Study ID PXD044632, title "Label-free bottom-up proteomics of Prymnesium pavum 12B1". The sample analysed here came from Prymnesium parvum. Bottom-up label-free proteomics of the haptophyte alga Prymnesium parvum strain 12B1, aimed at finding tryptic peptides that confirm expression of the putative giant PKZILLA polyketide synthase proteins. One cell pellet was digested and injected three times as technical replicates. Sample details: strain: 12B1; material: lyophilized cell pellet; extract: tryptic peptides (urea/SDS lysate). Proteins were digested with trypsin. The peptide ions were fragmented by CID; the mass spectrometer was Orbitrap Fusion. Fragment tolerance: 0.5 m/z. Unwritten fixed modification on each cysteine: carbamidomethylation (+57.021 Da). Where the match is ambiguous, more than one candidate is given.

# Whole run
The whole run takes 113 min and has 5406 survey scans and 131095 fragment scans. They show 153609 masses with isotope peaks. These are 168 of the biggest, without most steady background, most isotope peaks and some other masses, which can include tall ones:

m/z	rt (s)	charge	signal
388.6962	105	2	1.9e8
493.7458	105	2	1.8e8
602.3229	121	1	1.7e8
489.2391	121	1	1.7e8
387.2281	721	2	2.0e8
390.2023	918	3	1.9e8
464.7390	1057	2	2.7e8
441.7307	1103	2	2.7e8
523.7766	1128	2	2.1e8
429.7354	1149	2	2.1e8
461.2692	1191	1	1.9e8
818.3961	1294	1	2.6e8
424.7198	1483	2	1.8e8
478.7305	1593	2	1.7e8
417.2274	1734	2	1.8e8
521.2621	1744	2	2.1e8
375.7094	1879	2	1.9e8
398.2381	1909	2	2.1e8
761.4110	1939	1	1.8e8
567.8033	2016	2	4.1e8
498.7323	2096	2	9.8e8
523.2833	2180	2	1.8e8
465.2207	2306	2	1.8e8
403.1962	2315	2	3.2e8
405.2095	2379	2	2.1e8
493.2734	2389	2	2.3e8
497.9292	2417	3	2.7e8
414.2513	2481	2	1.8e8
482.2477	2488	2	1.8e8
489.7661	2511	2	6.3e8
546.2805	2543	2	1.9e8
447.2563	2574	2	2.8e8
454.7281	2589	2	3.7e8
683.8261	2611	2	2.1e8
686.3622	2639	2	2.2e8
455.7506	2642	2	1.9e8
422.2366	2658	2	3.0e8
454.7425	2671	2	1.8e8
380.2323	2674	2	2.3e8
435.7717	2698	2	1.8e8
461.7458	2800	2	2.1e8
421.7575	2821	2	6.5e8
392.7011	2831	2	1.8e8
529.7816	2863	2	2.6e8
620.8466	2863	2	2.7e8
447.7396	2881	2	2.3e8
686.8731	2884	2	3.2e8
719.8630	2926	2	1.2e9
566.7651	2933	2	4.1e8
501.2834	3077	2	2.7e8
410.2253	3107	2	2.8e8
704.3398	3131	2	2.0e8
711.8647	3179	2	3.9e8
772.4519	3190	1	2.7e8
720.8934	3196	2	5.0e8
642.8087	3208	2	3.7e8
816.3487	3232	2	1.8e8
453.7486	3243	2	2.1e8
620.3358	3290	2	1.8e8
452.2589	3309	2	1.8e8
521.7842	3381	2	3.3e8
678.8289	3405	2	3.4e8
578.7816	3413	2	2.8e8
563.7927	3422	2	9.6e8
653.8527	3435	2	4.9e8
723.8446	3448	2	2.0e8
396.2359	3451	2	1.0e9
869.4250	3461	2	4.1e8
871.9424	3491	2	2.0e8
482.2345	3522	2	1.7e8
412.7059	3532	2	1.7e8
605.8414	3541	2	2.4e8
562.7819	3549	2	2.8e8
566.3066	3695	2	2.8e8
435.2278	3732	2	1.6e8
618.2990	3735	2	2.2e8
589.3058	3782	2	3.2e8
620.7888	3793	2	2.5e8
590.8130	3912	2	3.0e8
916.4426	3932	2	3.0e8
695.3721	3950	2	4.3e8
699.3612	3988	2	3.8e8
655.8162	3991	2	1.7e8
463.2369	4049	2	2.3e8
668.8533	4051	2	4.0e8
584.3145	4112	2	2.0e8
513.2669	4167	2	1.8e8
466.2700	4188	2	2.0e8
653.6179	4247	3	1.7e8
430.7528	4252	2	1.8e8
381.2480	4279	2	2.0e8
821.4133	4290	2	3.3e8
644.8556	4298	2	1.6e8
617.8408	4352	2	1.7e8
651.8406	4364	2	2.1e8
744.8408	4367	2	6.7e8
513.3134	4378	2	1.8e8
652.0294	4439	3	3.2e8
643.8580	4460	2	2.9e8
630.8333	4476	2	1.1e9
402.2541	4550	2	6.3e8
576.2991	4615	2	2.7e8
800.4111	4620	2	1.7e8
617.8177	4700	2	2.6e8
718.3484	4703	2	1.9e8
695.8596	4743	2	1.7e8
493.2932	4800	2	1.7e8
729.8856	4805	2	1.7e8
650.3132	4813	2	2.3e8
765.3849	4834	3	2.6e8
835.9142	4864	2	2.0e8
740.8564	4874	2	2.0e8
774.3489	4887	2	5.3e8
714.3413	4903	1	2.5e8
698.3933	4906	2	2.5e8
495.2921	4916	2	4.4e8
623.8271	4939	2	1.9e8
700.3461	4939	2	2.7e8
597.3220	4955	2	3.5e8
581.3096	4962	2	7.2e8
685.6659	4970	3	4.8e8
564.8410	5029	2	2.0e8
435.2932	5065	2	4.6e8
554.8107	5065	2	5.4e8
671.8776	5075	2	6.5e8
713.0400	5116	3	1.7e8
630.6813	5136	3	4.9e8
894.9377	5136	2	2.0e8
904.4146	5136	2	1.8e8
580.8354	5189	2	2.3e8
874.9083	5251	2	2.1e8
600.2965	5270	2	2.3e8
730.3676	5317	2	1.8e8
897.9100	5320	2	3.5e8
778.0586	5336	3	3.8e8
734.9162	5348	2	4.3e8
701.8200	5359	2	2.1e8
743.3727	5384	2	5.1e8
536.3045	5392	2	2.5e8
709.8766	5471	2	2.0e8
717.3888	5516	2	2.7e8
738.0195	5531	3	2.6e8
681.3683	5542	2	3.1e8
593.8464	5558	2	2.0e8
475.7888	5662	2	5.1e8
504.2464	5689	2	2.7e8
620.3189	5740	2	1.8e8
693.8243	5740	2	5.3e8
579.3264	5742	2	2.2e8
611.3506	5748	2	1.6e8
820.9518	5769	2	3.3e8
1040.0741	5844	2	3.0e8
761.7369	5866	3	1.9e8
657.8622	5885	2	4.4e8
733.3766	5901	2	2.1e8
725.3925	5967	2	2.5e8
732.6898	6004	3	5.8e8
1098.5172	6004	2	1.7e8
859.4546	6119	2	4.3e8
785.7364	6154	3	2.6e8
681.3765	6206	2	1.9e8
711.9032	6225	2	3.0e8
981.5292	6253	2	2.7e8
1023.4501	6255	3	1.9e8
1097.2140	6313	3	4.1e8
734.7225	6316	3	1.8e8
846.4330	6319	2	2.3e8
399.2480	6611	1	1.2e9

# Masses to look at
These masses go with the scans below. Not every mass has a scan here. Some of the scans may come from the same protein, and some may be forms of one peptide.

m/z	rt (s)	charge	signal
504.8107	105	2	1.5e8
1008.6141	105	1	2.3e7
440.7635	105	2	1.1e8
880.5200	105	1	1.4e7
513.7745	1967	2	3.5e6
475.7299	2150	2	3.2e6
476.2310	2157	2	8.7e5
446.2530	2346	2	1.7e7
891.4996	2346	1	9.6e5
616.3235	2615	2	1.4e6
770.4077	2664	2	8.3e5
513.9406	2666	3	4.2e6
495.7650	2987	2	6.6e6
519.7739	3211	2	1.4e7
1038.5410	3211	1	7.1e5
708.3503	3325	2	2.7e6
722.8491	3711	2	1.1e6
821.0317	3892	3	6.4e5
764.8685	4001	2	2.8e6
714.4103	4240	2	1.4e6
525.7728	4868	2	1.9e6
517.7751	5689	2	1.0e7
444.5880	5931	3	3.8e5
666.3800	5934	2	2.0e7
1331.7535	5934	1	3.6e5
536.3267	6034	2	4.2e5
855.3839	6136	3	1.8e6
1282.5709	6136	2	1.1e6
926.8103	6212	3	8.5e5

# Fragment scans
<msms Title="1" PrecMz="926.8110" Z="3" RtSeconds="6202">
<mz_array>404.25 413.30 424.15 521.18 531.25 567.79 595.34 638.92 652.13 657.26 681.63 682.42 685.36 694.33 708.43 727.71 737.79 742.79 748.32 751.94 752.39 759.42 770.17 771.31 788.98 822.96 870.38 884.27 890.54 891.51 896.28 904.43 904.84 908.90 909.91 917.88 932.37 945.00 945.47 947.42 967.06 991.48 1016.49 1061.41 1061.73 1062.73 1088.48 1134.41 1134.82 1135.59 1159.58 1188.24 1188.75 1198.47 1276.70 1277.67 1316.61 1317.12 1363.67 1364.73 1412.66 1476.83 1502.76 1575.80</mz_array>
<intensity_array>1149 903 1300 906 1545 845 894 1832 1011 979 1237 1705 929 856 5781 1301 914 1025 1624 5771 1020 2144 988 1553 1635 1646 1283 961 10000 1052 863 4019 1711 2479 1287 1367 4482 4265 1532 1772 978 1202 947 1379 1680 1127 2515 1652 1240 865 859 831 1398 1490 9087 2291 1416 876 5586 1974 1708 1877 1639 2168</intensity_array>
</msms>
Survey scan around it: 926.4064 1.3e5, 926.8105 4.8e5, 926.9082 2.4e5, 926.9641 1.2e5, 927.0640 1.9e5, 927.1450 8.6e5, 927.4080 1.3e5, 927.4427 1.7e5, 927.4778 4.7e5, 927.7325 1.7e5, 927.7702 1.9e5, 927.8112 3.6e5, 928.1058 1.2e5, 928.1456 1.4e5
Best hit: SALPAHSLLPM[+15.9949]PALSPTMTSGNLAAWK (90%)
Peak annotations:
m/z 404.25: y3
m/z 567.79: b11 2+
m/z 638.92: y12 2+
m/z 652.13: b13 2+
m/z 682.42: y13 2+
m/z 685.36: y6-NH3
m/z 708.43: b14 2+
m/z 751.94: b15 2+
m/z 759.42: y7
m/z 822.96: y16 2+
m/z 890.54: b9
m/z 891.51: b9 iso1
m/z 945.00: y18 2+
m/z 947.42: y9
m/z 967.06: b19 2+
m/z 1134.41: b11
m/z 1188.24: b24 2+
m/z 1276.70: y12
m/z 1277.67: y12 iso1
m/z 1316.61: b26 2+
m/z 1363.67: y13
m/z 1364.73: y13 iso1
m/z 1476.83: y14
m/z 1502.76: b15

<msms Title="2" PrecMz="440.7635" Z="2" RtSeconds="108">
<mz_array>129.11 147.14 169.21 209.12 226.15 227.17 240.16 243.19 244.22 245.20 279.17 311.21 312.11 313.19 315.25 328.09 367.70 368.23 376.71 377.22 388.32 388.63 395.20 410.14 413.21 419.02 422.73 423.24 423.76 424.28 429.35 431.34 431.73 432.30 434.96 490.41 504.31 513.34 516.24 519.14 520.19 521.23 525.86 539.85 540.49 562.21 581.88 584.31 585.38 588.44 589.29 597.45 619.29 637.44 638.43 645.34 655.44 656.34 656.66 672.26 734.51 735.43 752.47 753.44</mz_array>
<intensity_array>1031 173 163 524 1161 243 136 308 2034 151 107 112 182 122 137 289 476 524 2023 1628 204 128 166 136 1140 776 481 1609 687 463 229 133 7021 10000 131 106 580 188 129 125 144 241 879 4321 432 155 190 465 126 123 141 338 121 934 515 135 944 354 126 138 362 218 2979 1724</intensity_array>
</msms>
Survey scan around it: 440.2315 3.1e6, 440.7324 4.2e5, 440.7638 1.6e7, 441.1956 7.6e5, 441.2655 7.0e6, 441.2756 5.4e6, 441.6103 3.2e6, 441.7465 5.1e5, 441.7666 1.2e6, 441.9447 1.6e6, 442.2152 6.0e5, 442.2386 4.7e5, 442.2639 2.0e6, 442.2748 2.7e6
Best hit: KPAAAPTPK (99%)
Peak annotations:
m/z 129.11: y1-H2O
m/z 209.12: b2-NH3
m/z 226.15: b2
m/z 244.22: y2
m/z 368.23: b4
m/z 376.71: y8 2+
m/z 431.73: p-H2O 2+
m/z 584.31: y6
m/z 585.38: y6 iso1
m/z 637.44: b7
m/z 655.44: y7
m/z 656.34: y7 iso1
m/z 752.47: y8
m/z 753.44: y8 iso1

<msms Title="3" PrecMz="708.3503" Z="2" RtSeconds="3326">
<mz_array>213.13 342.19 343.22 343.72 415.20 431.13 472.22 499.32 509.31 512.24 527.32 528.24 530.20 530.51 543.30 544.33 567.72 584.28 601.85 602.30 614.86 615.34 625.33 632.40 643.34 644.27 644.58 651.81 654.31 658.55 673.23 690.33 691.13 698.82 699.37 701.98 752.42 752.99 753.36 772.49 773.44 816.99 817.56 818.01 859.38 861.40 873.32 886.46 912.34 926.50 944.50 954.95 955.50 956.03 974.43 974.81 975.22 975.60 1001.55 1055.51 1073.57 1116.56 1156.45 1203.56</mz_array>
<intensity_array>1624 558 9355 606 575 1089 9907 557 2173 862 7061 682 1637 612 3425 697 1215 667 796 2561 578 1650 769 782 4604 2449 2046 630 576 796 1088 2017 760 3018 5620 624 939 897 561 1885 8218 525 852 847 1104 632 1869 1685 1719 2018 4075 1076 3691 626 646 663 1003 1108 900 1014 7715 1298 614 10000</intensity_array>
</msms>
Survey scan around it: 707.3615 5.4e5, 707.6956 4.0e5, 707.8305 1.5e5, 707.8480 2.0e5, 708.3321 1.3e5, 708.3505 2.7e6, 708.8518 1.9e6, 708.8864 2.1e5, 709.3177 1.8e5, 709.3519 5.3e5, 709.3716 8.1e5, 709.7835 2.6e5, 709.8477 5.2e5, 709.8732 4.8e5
Best hit: LVSDDIETAEPAR (99%)
Peak annotations:
m/z 213.13: b2
m/z 343.22: y3
m/z 415.20: b4
m/z 472.22: y4
m/z 512.24: b5-H2O
m/z 530.20: b5
m/z 543.30: y5
m/z 544.33: y5 iso1
m/z 602.30: y11 2+
m/z 615.34: a6
m/z 625.33: b6-H2O
m/z 643.34: b6
m/z 651.81: y12 2+
m/z 699.37: p-H2O 2+
m/z 772.49: b7
m/z 773.44: y7
m/z 873.32: b8
m/z 886.46: y8
m/z 926.50: b9-H2O
m/z 944.50: b9
m/z 1001.55: y9
m/z 1055.51: b10-H2O
m/z 1073.57: b10
m/z 1116.56: y10
m/z 1203.56: y11

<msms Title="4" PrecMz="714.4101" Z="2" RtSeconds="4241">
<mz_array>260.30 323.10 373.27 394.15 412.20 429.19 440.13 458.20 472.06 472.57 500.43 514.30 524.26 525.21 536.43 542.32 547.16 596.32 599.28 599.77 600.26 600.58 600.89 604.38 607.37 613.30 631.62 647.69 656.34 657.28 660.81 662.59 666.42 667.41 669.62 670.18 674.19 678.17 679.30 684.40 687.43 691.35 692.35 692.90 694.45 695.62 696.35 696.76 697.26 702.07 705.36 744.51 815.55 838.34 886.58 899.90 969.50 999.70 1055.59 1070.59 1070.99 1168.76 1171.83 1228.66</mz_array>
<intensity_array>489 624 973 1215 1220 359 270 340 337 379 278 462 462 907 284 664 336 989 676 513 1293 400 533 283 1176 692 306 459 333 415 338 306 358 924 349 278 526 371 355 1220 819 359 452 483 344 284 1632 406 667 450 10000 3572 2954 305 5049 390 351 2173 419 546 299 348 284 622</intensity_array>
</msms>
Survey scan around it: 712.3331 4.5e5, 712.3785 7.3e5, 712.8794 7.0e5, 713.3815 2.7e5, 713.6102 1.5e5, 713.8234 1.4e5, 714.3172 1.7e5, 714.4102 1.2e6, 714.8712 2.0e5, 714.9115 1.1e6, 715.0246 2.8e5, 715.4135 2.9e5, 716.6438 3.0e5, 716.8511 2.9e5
Best hit: QAGTALAAGNTVLLK (99%)
Peak annotations:
m/z 260.30: y2
m/z 373.27: y3
m/z 412.20: b5-NH3
m/z 429.19: b5
m/z 500.43: y10 2+
m/z 514.30: a6
m/z 524.26: b6-H2O
m/z 525.21: b6-NH3
m/z 542.32: b6
m/z 596.32: b7-NH3
m/z 613.30: b7
m/z 666.42: b8-H2O
m/z 667.41: b8-NH3
m/z 684.40: b8
m/z 687.43: y6
m/z 705.36: p-H2O 2+
m/z 744.51: y7
m/z 815.55: y8
m/z 838.34: b10-NH3
m/z 886.58: y9
m/z 999.70: y10
m/z 1055.59: b12
m/z 1070.59: y11
m/z 1168.76: b13
m/z 1171.83: y12
m/z 1228.66: y13

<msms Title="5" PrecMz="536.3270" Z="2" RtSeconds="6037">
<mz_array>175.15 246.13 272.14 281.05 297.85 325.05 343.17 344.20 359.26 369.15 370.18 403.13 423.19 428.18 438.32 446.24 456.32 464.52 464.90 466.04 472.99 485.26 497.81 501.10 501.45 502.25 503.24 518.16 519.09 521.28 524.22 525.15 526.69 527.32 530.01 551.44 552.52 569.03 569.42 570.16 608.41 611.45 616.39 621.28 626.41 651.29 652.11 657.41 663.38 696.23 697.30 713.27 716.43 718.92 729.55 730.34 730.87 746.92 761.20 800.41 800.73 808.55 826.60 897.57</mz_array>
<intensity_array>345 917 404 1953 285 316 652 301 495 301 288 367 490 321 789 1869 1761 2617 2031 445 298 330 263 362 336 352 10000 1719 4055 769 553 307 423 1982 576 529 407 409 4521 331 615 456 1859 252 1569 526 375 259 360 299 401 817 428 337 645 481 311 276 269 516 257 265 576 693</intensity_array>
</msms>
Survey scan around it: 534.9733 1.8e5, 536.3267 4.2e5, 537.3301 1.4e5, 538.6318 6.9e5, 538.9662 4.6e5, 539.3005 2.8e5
Best hit: SALALLGSLAR (99%)
Peak annotations:
m/z 175.15: y1
m/z 246.13: y2
m/z 272.14: b3
m/z 343.17: b4
m/z 359.26: y3
m/z 438.32: b5-H2O
m/z 446.24: y4
m/z 456.32: b5
m/z 485.26: y5-H2O
m/z 503.24: y5
m/z 527.32: p-H2O 2+
m/z 551.44: b6-H2O
m/z 569.42: b6
m/z 608.41: b7-H2O
m/z 616.39: y6
m/z 626.41: b7
m/z 729.55: y7
m/z 808.55: b9-H2O
m/z 826.60: b9
m/z 897.57: b10

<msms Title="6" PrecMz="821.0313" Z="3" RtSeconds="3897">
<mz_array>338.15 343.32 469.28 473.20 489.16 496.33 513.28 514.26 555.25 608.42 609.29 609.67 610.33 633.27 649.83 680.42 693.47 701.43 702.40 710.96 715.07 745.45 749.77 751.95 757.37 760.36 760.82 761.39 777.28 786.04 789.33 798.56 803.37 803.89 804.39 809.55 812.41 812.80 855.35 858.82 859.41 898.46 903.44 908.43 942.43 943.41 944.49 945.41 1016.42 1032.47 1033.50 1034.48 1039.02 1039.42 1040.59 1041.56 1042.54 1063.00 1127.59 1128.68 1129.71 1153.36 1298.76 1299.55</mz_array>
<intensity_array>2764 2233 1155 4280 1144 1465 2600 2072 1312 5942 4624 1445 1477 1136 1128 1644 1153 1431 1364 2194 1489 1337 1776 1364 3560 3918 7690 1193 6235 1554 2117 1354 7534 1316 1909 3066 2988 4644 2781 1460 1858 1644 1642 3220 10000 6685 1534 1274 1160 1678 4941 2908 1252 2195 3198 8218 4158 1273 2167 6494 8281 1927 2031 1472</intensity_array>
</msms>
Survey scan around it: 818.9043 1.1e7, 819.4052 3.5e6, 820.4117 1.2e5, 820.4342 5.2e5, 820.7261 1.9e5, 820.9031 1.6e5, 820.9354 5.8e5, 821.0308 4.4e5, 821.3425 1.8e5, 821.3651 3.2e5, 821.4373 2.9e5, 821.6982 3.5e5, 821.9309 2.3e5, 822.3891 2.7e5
Best hit: SQRPYLASECNNVSDCEIYR (90%)
Peak annotations:
m/z 338.15: y2
m/z 469.28: b4
m/z 710.96: b12 2+
m/z 745.45: b6
m/z 760.82: b13 2+
m/z 803.89: b14 2+
m/z 855.35: y6
m/z 858.82: y14 2+
m/z 903.44: b8
m/z 942.43: y7
m/z 943.41: y7 iso1
m/z 1032.47: b9
m/z 1041.56: y8
m/z 1042.54: y8 iso1

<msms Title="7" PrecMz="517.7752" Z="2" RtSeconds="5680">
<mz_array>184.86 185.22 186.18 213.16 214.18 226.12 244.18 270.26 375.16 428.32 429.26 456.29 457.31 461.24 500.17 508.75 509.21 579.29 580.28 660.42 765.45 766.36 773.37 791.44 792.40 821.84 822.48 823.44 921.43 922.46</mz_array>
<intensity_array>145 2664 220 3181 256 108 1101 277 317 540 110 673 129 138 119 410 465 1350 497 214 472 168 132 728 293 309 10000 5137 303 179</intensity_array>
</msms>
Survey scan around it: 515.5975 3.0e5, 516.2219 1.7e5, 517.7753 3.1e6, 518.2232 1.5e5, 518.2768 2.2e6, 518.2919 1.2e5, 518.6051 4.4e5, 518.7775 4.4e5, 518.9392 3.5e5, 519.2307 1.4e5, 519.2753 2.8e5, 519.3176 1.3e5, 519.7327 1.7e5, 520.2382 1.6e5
Best hit: LVGWGFMPK (99%)
Peak annotations:
m/z 185.22: a2
m/z 213.16: b2
m/z 244.18: y2
m/z 270.26: b3
m/z 375.16: y3
m/z 428.32: a4
m/z 456.29: b4
m/z 457.31: b4 iso1
m/z 508.75: p-H2O 2+
m/z 579.29: y5
m/z 580.28: y5 iso1
m/z 660.42: b6
m/z 765.45: y6
m/z 766.36: y6 iso1
m/z 773.37: b7-H2O
m/z 791.44: b7
m/z 792.40: b7 iso1
m/z 822.48: y7
m/z 823.44: y7 iso1
m/z 921.43: y8
m/z 922.46: y8 iso1

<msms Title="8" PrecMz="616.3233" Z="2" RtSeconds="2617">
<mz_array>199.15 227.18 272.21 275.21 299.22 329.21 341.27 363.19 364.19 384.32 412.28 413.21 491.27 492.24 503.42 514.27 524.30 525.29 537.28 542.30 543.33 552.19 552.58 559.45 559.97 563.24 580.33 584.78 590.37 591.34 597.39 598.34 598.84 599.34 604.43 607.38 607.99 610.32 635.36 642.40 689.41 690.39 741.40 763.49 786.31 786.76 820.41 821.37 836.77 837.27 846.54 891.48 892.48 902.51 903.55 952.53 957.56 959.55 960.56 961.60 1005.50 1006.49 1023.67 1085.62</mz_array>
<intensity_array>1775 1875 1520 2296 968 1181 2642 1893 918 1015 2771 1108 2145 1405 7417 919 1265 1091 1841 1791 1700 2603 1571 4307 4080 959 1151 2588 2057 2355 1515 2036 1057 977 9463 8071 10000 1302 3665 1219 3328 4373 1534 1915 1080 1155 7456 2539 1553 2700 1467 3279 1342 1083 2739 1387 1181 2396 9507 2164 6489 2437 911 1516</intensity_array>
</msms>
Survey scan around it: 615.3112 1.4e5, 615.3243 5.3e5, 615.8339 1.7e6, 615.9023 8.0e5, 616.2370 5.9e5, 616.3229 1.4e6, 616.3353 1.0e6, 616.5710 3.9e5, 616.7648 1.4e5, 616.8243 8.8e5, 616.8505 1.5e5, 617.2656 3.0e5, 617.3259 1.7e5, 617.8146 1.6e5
Best hit: LLNAGQSCIGAK (99%)
Peak annotations:
m/z 199.15: a2
m/z 227.18: b2
m/z 275.21: y3
m/z 341.27: b3
m/z 384.32: a4
m/z 412.28: b4
m/z 503.42: y10 2+
m/z 559.97: y11 2+
m/z 580.33: b6-NH3
m/z 597.39: b6
m/z 607.38: p-H2O 2+
m/z 635.36: y6
m/z 763.49: y7
m/z 820.41: y8
m/z 821.37: y8 iso1
m/z 891.48: y9
m/z 892.48: y9 iso1
m/z 957.56: b9
m/z 1005.50: y10
m/z 1006.49: y10 iso1
m/z 1085.62: b11

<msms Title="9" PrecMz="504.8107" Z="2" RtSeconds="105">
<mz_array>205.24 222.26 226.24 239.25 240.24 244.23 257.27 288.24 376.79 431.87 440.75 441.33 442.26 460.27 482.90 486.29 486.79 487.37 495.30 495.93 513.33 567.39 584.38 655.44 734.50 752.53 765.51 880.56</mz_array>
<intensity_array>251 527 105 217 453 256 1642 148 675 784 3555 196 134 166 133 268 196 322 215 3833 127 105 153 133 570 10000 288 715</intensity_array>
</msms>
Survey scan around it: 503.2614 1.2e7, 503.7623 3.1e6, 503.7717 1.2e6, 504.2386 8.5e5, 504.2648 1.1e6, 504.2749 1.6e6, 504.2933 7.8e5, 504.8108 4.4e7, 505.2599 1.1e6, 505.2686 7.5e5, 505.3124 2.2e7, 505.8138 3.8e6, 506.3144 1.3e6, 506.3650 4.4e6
Relative to scan 2, the neutral mass is about 128.09 Da heavier. Shared peaks include scan 2's y2, y8 and y8 2+. Moved by the same mass: scan 2's b7 to 765.51 (b8 here).
Best hit: KKPAAAPTPK (99%)
Peak annotations:
m/z 226.24: y2-H2O
m/z 239.25: b2-H2O
m/z 240.24: b2-NH3
m/z 244.23: y2
m/z 257.27: b2
m/z 376.79: y8 2+
m/z 440.75: y9 2+
m/z 495.30: y5-H2O
m/z 495.93: p-H2O 2+
m/z 734.50: y8-H2O
m/z 752.53: y8
m/z 765.51: b8
m/z 880.56: y9

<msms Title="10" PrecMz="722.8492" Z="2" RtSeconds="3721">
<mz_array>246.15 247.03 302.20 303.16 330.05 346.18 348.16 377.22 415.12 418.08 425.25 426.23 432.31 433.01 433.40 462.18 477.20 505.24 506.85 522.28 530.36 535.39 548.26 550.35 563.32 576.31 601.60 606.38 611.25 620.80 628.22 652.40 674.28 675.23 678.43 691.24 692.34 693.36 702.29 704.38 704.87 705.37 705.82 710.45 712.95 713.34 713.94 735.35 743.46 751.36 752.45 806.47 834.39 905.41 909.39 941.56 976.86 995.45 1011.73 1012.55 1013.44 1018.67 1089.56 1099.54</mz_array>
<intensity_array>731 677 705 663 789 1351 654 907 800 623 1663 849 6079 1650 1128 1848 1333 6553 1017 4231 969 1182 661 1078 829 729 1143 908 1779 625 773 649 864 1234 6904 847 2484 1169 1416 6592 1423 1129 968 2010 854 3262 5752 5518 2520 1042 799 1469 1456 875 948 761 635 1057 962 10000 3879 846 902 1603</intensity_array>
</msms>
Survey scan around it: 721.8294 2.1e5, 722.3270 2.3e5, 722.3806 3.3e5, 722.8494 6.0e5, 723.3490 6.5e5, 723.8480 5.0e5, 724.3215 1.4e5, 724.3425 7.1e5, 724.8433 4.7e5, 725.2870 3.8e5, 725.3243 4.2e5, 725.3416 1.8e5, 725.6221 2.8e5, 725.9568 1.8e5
Best hit: MDVSPGDPTLPSTK (90%)
Peak annotations:
m/z 346.18: b3
m/z 415.12: b4-H2O
m/z 432.31: y4
m/z 506.85: y10 2+
m/z 530.36: b5
m/z 550.35: y11 2+
m/z 674.28: a7
m/z 702.29: b7
m/z 713.94: p-H2O 2+
m/z 743.46: y7
m/z 995.45: b10-H2O
m/z 1012.55: y10
m/z 1099.54: y11

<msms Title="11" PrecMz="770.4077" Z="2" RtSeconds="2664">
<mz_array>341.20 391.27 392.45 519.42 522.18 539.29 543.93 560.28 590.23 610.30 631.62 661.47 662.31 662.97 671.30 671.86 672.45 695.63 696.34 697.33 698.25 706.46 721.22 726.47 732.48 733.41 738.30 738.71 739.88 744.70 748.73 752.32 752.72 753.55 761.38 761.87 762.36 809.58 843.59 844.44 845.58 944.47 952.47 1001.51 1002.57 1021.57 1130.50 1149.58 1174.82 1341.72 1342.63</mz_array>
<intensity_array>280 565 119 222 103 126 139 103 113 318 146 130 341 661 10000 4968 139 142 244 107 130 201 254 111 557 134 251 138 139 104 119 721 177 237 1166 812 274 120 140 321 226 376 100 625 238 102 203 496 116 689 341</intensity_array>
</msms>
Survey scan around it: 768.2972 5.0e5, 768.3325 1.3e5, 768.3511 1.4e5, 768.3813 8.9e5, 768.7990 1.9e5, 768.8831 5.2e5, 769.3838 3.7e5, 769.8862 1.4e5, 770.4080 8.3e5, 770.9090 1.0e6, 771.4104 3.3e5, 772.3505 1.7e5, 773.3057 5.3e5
Best hit: VVPNEGPDAAAKPFK (99%)
Peak annotations:
m/z 391.27: y3
m/z 392.45: y3 iso1
m/z 519.42: y4
m/z 661.47: y6
m/z 671.30: y13 2+
m/z 732.48: y7
m/z 733.41: y7 iso1
m/z 761.38: p-H2O 2+
m/z 944.47: y9
m/z 1001.51: y10
m/z 1002.57: y10 iso1
m/z 1021.57: b11
m/z 1130.50: y11
m/z 1149.58: b12
m/z 1341.72: y13
m/z 1342.63: y13 iso1

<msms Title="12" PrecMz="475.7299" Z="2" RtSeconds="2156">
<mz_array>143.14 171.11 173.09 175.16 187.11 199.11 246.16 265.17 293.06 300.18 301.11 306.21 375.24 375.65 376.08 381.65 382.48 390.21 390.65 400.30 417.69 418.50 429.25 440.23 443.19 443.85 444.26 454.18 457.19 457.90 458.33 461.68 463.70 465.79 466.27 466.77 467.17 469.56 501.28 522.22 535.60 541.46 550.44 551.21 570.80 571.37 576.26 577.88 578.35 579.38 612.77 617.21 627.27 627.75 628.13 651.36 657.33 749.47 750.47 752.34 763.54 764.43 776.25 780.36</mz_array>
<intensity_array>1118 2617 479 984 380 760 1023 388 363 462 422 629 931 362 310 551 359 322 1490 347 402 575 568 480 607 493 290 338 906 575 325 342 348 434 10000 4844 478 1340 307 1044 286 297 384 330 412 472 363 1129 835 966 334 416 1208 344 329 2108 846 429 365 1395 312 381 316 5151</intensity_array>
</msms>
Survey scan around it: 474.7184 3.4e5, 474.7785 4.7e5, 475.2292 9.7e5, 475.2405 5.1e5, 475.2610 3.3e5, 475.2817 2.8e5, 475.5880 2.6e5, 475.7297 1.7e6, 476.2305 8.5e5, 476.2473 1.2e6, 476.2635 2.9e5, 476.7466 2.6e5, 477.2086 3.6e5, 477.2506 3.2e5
Best hit: AVEEFEAR (99%)
Peak annotations:
m/z 143.14: a2
m/z 171.11: b2
m/z 175.16: y1
m/z 246.16: y2
m/z 300.18: b3
m/z 375.24: y3
m/z 390.65: y6 2+
m/z 429.25: b4
m/z 466.27: p-H2O 2+
m/z 522.22: y4
m/z 576.26: b5
m/z 651.36: y5
m/z 780.36: y6

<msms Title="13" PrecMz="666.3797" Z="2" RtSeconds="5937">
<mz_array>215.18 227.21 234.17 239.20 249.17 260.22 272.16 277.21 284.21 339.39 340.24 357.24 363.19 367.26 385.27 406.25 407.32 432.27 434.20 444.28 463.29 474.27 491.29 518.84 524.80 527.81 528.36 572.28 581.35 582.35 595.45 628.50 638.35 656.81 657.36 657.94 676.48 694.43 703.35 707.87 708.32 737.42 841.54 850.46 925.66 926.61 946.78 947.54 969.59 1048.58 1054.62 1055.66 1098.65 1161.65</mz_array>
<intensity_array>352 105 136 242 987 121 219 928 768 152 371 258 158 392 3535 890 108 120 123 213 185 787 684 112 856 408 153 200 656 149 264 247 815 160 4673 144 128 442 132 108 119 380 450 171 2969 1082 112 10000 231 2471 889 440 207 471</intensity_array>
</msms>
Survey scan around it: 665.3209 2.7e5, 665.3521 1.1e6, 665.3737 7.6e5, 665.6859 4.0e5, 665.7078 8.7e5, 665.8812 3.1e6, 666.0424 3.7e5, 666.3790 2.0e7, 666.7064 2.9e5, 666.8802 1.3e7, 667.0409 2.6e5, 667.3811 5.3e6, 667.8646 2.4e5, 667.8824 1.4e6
Best hit: GLLTPIVFGAESK (99%)
Peak annotations:
m/z 234.17: y2
m/z 284.21: b3
m/z 357.24: a4
m/z 363.19: y3
m/z 367.26: b4-H2O
m/z 385.27: b4
m/z 434.20: y4
m/z 491.29: y5
m/z 524.80: y10 2+
m/z 581.35: y11 2+
m/z 595.45: b6
m/z 638.35: y6
m/z 657.36: p-H2O 2+
m/z 676.48: b7-H2O
m/z 694.43: b7
m/z 737.42: y7
m/z 841.54: b8
m/z 947.54: y9
m/z 969.59: b10
m/z 1048.58: y10
m/z 1098.65: b11
m/z 1161.65: y11

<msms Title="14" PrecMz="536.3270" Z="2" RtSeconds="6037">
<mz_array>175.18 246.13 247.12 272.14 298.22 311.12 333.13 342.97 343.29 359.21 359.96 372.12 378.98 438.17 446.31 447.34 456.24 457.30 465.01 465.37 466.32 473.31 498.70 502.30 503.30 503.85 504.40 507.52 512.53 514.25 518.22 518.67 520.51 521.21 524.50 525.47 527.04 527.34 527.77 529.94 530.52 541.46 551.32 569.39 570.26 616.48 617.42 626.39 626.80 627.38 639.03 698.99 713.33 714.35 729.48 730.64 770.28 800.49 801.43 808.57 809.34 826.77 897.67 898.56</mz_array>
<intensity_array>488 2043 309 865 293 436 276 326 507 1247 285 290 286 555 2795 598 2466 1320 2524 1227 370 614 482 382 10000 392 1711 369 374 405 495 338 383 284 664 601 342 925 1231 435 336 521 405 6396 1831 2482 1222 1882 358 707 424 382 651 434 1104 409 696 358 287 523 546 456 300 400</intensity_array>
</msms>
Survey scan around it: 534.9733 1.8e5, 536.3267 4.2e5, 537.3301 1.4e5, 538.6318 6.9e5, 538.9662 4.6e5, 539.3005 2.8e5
Same precursor as scan 5 and at about the same time. Shared peaks include scan 5's b10, y1, y2, y3, y4, y5, y6 and y7.
Best hit: SALALLGSLAR (99%)
Peak annotations:
m/z 175.18: y1
m/z 246.13: y2
m/z 272.14: b3
m/z 343.29: b4
m/z 359.21: y3
m/z 446.31: y4
m/z 447.34: y4 iso1
m/z 456.24: b5
m/z 503.30: y5
m/z 527.34: p-H2O 2+
m/z 551.32: b6-H2O
m/z 569.39: b6
m/z 570.26: b6 iso1
m/z 616.48: y6
m/z 617.42: y6 iso1
m/z 626.39: b7
m/z 713.33: b8
m/z 729.48: y7
m/z 730.64: y7 iso1
m/z 800.49: y8
m/z 808.57: b9-H2O
m/z 897.67: b10

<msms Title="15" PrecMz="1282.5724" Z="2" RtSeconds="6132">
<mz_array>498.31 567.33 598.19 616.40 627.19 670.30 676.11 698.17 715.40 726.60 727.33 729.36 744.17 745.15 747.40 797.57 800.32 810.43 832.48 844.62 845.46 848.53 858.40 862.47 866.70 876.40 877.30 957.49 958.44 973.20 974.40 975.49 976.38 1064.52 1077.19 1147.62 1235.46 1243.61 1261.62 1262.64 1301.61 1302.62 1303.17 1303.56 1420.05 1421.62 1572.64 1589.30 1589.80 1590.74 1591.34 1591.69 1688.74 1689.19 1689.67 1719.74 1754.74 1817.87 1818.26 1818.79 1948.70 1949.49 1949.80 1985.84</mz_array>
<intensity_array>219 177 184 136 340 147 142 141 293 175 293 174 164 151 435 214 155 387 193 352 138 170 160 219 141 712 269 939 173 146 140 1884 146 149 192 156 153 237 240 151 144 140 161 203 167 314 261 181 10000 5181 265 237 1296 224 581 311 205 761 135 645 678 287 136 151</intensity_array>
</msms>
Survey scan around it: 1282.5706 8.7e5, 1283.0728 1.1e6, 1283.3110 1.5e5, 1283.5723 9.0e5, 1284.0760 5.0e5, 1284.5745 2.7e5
Best hit: ACSLALMEVPACNSSYTEEYIR (90%)
Peak annotations:
m/z 747.40: b7
m/z 810.43: y6
m/z 876.40: b8
m/z 877.30: b8 iso1
m/z 957.49: b9-H2O
m/z 958.44: b9-H2O iso1
m/z 975.49: b9
m/z 976.38: b9 iso1
m/z 1243.61: y10-H2O
m/z 1261.62: y10
m/z 1262.64: y10 iso1
m/z 1303.56: b12
m/z 1421.62: y11
m/z 1572.64: y13-NH3
m/z 1589.80: y13
m/z 1590.74: y13 iso1
m/z 1591.69: b15
m/z 1688.74: y14
m/z 1754.74: b16
m/z 1817.87: y15

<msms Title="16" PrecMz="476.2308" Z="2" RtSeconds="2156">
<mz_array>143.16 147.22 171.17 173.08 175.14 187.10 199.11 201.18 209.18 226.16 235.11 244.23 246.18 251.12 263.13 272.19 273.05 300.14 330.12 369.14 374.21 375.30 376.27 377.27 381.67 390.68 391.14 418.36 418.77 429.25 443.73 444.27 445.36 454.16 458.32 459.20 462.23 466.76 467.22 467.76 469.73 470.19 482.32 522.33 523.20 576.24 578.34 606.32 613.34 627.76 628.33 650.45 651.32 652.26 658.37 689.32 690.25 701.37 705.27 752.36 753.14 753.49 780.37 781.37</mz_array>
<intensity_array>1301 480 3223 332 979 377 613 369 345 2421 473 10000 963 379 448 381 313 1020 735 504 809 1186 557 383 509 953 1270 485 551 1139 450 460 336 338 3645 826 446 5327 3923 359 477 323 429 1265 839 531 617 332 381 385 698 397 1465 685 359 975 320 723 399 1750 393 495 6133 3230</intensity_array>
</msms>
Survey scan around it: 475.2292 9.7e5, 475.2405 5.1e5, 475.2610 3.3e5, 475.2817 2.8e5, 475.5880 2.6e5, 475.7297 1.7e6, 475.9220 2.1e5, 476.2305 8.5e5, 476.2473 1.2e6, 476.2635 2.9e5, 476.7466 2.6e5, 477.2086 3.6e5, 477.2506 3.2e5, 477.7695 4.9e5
Best hit: AVEEFEAR picked at isotope +1 (99%)
Peak annotations:
m/z 143.16: a2
m/z 171.17: b2
m/z 175.14: y1
m/z 246.18: y2
m/z 272.19: a3
m/z 300.14: b3
m/z 375.30: y3
m/z 390.68: y6 2+
m/z 429.25: b4
m/z 466.76: p-H2O 2+
m/z 522.33: y4
m/z 576.24: b5
m/z 651.32: y5
m/z 652.26: y5 iso1
m/z 705.27: b6
m/z 780.37: y6
m/z 781.37: y6 iso1

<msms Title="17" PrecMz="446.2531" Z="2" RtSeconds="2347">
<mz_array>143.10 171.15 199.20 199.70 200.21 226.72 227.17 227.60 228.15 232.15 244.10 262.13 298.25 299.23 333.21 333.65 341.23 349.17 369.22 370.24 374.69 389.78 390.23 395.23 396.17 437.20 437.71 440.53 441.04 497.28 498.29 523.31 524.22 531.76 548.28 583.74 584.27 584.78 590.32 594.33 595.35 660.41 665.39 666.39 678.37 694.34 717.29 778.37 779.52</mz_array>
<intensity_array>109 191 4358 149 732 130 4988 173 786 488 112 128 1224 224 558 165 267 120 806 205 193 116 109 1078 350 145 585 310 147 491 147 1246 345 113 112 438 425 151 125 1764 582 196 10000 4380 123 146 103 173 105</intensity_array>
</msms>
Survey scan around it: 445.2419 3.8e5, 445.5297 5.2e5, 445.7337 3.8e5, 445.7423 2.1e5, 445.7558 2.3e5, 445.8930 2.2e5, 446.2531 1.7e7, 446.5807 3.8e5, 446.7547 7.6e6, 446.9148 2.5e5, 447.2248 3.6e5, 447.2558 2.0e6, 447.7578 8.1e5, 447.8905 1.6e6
Best hit: LLAAQYGR (99%)
Peak annotations:
m/z 199.20: a2
m/z 227.17: b2
m/z 232.15: y2
m/z 298.25: b3
m/z 333.21: y6 2+
m/z 341.23: a4
m/z 369.22: b4
m/z 370.24: b4 iso1
m/z 395.23: y3
m/z 396.17: y3 iso1
m/z 497.28: b5
m/z 498.29: b5 iso1
m/z 523.31: y4
m/z 524.22: y4 iso1
m/z 594.33: y5
m/z 595.35: y5 iso1
m/z 665.39: y6
m/z 666.39: y6 iso1

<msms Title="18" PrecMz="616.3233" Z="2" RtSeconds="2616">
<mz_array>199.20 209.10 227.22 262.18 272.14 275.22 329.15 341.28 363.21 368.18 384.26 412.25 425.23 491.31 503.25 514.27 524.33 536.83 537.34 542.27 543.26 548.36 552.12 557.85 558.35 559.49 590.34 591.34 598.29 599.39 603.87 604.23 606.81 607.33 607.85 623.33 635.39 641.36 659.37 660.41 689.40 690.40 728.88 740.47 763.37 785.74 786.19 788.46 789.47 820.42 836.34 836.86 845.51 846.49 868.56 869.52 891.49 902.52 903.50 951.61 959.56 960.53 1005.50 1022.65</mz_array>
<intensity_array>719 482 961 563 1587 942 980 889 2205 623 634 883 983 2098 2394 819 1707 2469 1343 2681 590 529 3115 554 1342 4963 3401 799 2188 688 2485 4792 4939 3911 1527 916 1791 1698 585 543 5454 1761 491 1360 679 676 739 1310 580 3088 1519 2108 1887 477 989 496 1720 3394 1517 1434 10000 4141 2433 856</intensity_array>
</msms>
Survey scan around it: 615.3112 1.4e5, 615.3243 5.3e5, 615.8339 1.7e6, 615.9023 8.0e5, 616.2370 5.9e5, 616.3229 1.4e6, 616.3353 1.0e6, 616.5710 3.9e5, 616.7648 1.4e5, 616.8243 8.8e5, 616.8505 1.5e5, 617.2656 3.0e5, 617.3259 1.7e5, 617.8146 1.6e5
Same precursor as scan 8 and at about the same time. Shared peaks include that scan's b4, y3, y6, y7, y8, y9, y10 and y10 2+.
Best hit: LLNAGQSCIGAK (99%)
Peak annotations:
m/z 199.20: a2
m/z 209.10: b2-H2O
m/z 227.22: b2
m/z 275.22: y3
m/z 341.28: b3
m/z 384.26: a4
m/z 412.25: b4
m/z 503.25: y10 2+
m/z 548.36: y5
m/z 607.33: p-H2O 2+
m/z 635.39: y6
m/z 763.37: y7
m/z 820.42: y8
m/z 891.49: y9
m/z 1005.50: y10

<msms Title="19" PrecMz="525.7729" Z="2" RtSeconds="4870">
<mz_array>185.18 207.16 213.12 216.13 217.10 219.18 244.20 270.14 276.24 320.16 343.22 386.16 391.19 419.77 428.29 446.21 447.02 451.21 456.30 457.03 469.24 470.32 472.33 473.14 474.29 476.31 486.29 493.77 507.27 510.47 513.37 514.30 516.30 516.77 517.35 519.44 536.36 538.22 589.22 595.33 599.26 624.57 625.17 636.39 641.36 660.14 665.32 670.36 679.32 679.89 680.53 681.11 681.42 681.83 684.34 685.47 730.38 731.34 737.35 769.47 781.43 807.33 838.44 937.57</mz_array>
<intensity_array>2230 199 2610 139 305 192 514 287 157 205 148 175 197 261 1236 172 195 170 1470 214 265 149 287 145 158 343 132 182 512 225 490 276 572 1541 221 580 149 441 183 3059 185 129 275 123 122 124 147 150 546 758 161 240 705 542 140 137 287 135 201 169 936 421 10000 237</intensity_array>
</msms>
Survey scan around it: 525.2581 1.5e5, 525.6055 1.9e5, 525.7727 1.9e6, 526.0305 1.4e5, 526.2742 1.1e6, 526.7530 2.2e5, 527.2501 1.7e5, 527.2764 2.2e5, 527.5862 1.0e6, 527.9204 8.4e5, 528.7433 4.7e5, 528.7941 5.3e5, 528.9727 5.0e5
Relative to scan 7, this peptide measures about 16.00 Da heavier. The peaks in common include that scan's b2, b3, b4 and y2. Moved by the same mass: scan 7's b7 to 807.33, y5 to 595.33, y6 to 781.43, y7 to 838.44, y8 to 937.57.
Best hit: LVGWGFM[+15.9949]PK (99%)
Peak annotations:
m/z 185.18: a2
m/z 213.12: b2
m/z 244.20: y2
m/z 270.14: b3
m/z 419.77: y7 2+
m/z 428.29: a4
m/z 456.30: b4
m/z 469.24: y8 2+
m/z 513.37: b5
m/z 516.77: p-H2O 2+
m/z 538.22: y4
m/z 595.33: y5
m/z 781.43: y6
m/z 807.33: b7
m/z 838.44: y7
m/z 937.57: y8

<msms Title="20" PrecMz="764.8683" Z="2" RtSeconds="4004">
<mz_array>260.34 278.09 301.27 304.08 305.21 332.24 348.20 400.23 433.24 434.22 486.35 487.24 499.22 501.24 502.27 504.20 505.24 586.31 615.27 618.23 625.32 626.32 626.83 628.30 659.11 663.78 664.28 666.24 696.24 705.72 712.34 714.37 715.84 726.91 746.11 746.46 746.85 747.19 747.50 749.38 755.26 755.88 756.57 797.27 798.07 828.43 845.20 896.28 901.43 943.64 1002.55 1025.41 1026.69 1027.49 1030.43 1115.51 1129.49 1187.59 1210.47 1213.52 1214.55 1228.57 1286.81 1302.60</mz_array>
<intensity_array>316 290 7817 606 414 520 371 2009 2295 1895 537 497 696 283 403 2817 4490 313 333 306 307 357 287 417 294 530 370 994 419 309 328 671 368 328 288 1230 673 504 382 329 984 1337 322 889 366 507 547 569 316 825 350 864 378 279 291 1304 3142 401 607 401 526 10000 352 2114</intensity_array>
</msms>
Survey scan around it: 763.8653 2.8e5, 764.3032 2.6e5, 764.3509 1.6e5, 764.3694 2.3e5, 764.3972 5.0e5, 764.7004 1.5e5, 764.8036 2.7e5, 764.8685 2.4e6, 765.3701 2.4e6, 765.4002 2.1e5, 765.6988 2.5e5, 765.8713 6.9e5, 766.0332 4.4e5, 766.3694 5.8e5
Best hit: LIDDEDAEEVVPGK (99%)
Peak annotations:
m/z 301.27: y3
m/z 400.23: y4
m/z 499.22: y5
m/z 586.31: b5
m/z 628.30: y6
m/z 755.88: p-H2O 2+
m/z 828.43: y8
m/z 901.43: b8
m/z 943.64: y9
m/z 1030.43: b9
m/z 1129.49: b10
m/z 1187.59: y11
m/z 1210.47: b11-H2O
m/z 1228.57: b11
m/z 1302.60: y12

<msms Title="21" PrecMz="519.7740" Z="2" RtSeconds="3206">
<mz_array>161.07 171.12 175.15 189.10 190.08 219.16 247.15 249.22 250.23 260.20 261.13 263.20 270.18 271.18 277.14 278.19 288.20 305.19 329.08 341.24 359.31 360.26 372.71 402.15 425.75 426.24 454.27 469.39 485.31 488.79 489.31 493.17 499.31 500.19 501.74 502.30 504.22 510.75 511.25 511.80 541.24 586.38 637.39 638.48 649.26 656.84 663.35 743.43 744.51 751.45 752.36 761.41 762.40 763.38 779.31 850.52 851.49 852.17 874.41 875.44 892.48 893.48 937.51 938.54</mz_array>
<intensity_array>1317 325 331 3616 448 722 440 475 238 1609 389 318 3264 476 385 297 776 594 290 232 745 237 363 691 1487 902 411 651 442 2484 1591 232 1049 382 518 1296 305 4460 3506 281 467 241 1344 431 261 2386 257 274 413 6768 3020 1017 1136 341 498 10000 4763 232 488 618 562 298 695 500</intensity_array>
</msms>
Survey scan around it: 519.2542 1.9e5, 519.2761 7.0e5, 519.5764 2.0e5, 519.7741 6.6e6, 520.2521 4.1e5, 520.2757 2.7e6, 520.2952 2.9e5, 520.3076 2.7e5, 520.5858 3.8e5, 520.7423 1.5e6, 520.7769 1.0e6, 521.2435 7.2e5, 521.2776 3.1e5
Best hit: TSVNDYVIK (99%)
Peak annotations:
m/z 161.07: a2
m/z 171.12: b2-H2O
m/z 189.10: b2
m/z 260.20: y2 or a3
m/z 270.18: b3-H2O
m/z 288.20: b3
m/z 341.24: y3-H2O
m/z 359.31: y3
m/z 360.26: y3 iso1
m/z 402.15: b4
m/z 425.75: y7 2+
m/z 489.31: a5
m/z 499.31: b5-H2O
m/z 510.75: p-H2O 2+
m/z 637.39: y5
m/z 638.48: y5 iso1
m/z 663.35: b6-NH3
m/z 751.45: y6
m/z 752.36: y6 iso1
m/z 761.41: b7-H2O
m/z 762.40: b7-NH3
m/z 763.38: b7-NH3 iso1
m/z 779.31: b7
m/z 850.52: y7
m/z 851.49: y7 iso1
m/z 874.41: b8-H2O
m/z 875.44: b8-NH3
m/z 892.48: b8
m/z 893.48: b8 iso1
m/z 937.51: y8
m/z 938.54: y8 iso1

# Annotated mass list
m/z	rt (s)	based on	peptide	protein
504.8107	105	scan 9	KKPAAAPTPK	Phospholipase B-like (A0AB34J2B5)
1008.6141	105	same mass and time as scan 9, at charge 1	KKPAAAPTPK	Phospholipase B-like (A0AB34J2B5)
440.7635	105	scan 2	KPAAAPTPK	Phospholipase B-like (A0AB34J2B5)
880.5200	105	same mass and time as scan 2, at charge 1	KPAAAPTPK	Phospholipase B-like (A0AB34J2B5)
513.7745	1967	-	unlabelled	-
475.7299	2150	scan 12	AVEEFEAR	Nucleotide-diphospho-sugar transferase domain-containing protein (A0AB34ISM5)
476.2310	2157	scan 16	AVEEFEAR picked at isotope +1	Nucleotide-diphospho-sugar transferase domain-containing protein (A0AB34ISM5)
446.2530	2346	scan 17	LLAAQYGR	Acetyltransferase component of pyruvate dehydrogenase complex (A0AB34J0U7)
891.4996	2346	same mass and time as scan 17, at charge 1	LLAAQYGR	Acetyltransferase component of pyruvate dehydrogenase complex (A0AB34J0U7)
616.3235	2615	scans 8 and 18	LLNAGQSCIGAK	Aldehyde dehydrogenase domain-containing protein (A0AB34JST0)
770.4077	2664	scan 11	VVPNEGPDAAAKPFK	Acetyltransferase component of pyruvate dehydrogenase complex (A0AB34J0U7)
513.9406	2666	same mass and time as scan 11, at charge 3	VVPNEGPDAAAKPFK	Acetyltransferase component of pyruvate dehydrogenase complex (A0AB34J0U7)
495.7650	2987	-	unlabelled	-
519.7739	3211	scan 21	TSVNDYVIK	Acetyltransferase component of pyruvate dehydrogenase complex (A0AB34J0U7)
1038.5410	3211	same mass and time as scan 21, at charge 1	TSVNDYVIK	Acetyltransferase component of pyruvate dehydrogenase complex (A0AB34J0U7)
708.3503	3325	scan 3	LVSDDIETAEPAR	Pre-mRNA-splicing factor ISY1 homolog (A0AB34JFD9)
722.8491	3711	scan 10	MDVSPGDPTLPSTK	Aldehyde dehydrogenase domain-containing protein (A0AB34JST0)
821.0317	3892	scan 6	SQRPYLASECNNVSDCEIYR	Pre-mRNA-splicing factor ISY1 homolog (A0AB34JFD9)
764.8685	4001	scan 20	LIDDEDAEEVVPGK	Pre-mRNA-splicing factor ISY1 homolog (A0AB34JFD9)
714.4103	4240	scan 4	QAGTALAAGNTVLLK	Aldehyde dehydrogenase domain-containing protein (A0AB34JST0)
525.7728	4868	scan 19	LVGWGFM[+15.9949]PK	Phospholipase B-like (A0AB34J2B5)
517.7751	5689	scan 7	LVGWGFMPK	Phospholipase B-like (A0AB34J2B5)
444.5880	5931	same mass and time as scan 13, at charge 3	GLLTPIVFGAESK	Acetyltransferase component of pyruvate dehydrogenase complex (A0AB34J0U7)
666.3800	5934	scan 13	GLLTPIVFGAESK	Acetyltransferase component of pyruvate dehydrogenase complex (A0AB34J0U7)
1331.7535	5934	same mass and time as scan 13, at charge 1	GLLTPIVFGAESK	Acetyltransferase component of pyruvate dehydrogenase complex (A0AB34J0U7)
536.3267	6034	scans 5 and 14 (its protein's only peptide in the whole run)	SALALLGSLAR	MYND-type domain-containing protein (A0AB34IW32) (rests on one peptide)
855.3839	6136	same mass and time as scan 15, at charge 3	ACSLALMEVPACNSSYTEEYIR	Acetyltransferase component of pyruvate dehydrogenase complex (A0AB34J0U7)
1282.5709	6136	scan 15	ACSLALMEVPACNSSYTEEYIR	Acetyltransferase component of pyruvate dehydrogenase complex (A0AB34J0U7)
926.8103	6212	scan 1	SALPAHSLLPM[+15.9949]PALSPTMTSGNLAAWK	Acetyltransferase component of pyruvate dehydrogenase complex (A0AB34J0U7)

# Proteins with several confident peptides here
- Scans 1, 11, 13, 15, 17 and 21: 6 peptides of Acetyltransferase component of pyruvate dehydrogenase complex (AB1Y20_005809, A0AB34J0U7). These scans cover residues 49-75, 203-210, 311-341, 357-369 and 434-448 of its 488 residues.
- Scans 2, 7, 9 and 19: 3 peptides of Phospholipase B-like (AB1Y20_006111, A0AB34J2B5). These scans cover residues 43-52 and 92-100 of its 114 residues.
- Scans 3, 6 and 20: 3 peptides of Pre-mRNA-splicing factor ISY1 homolog (AB1Y20_022986, A0AB34JFD9). These scans cover residues 28-47, 107-120 and 259-271 of its 276 residues.
- Scans 4, 8, 10 and 18: 3 peptides of Aldehyde dehydrogenase domain-containing protein (AB1Y20_019788, A0AB34JST0). These scans cover residues 163-177, 278-289 and 309-322 of its 479 residues.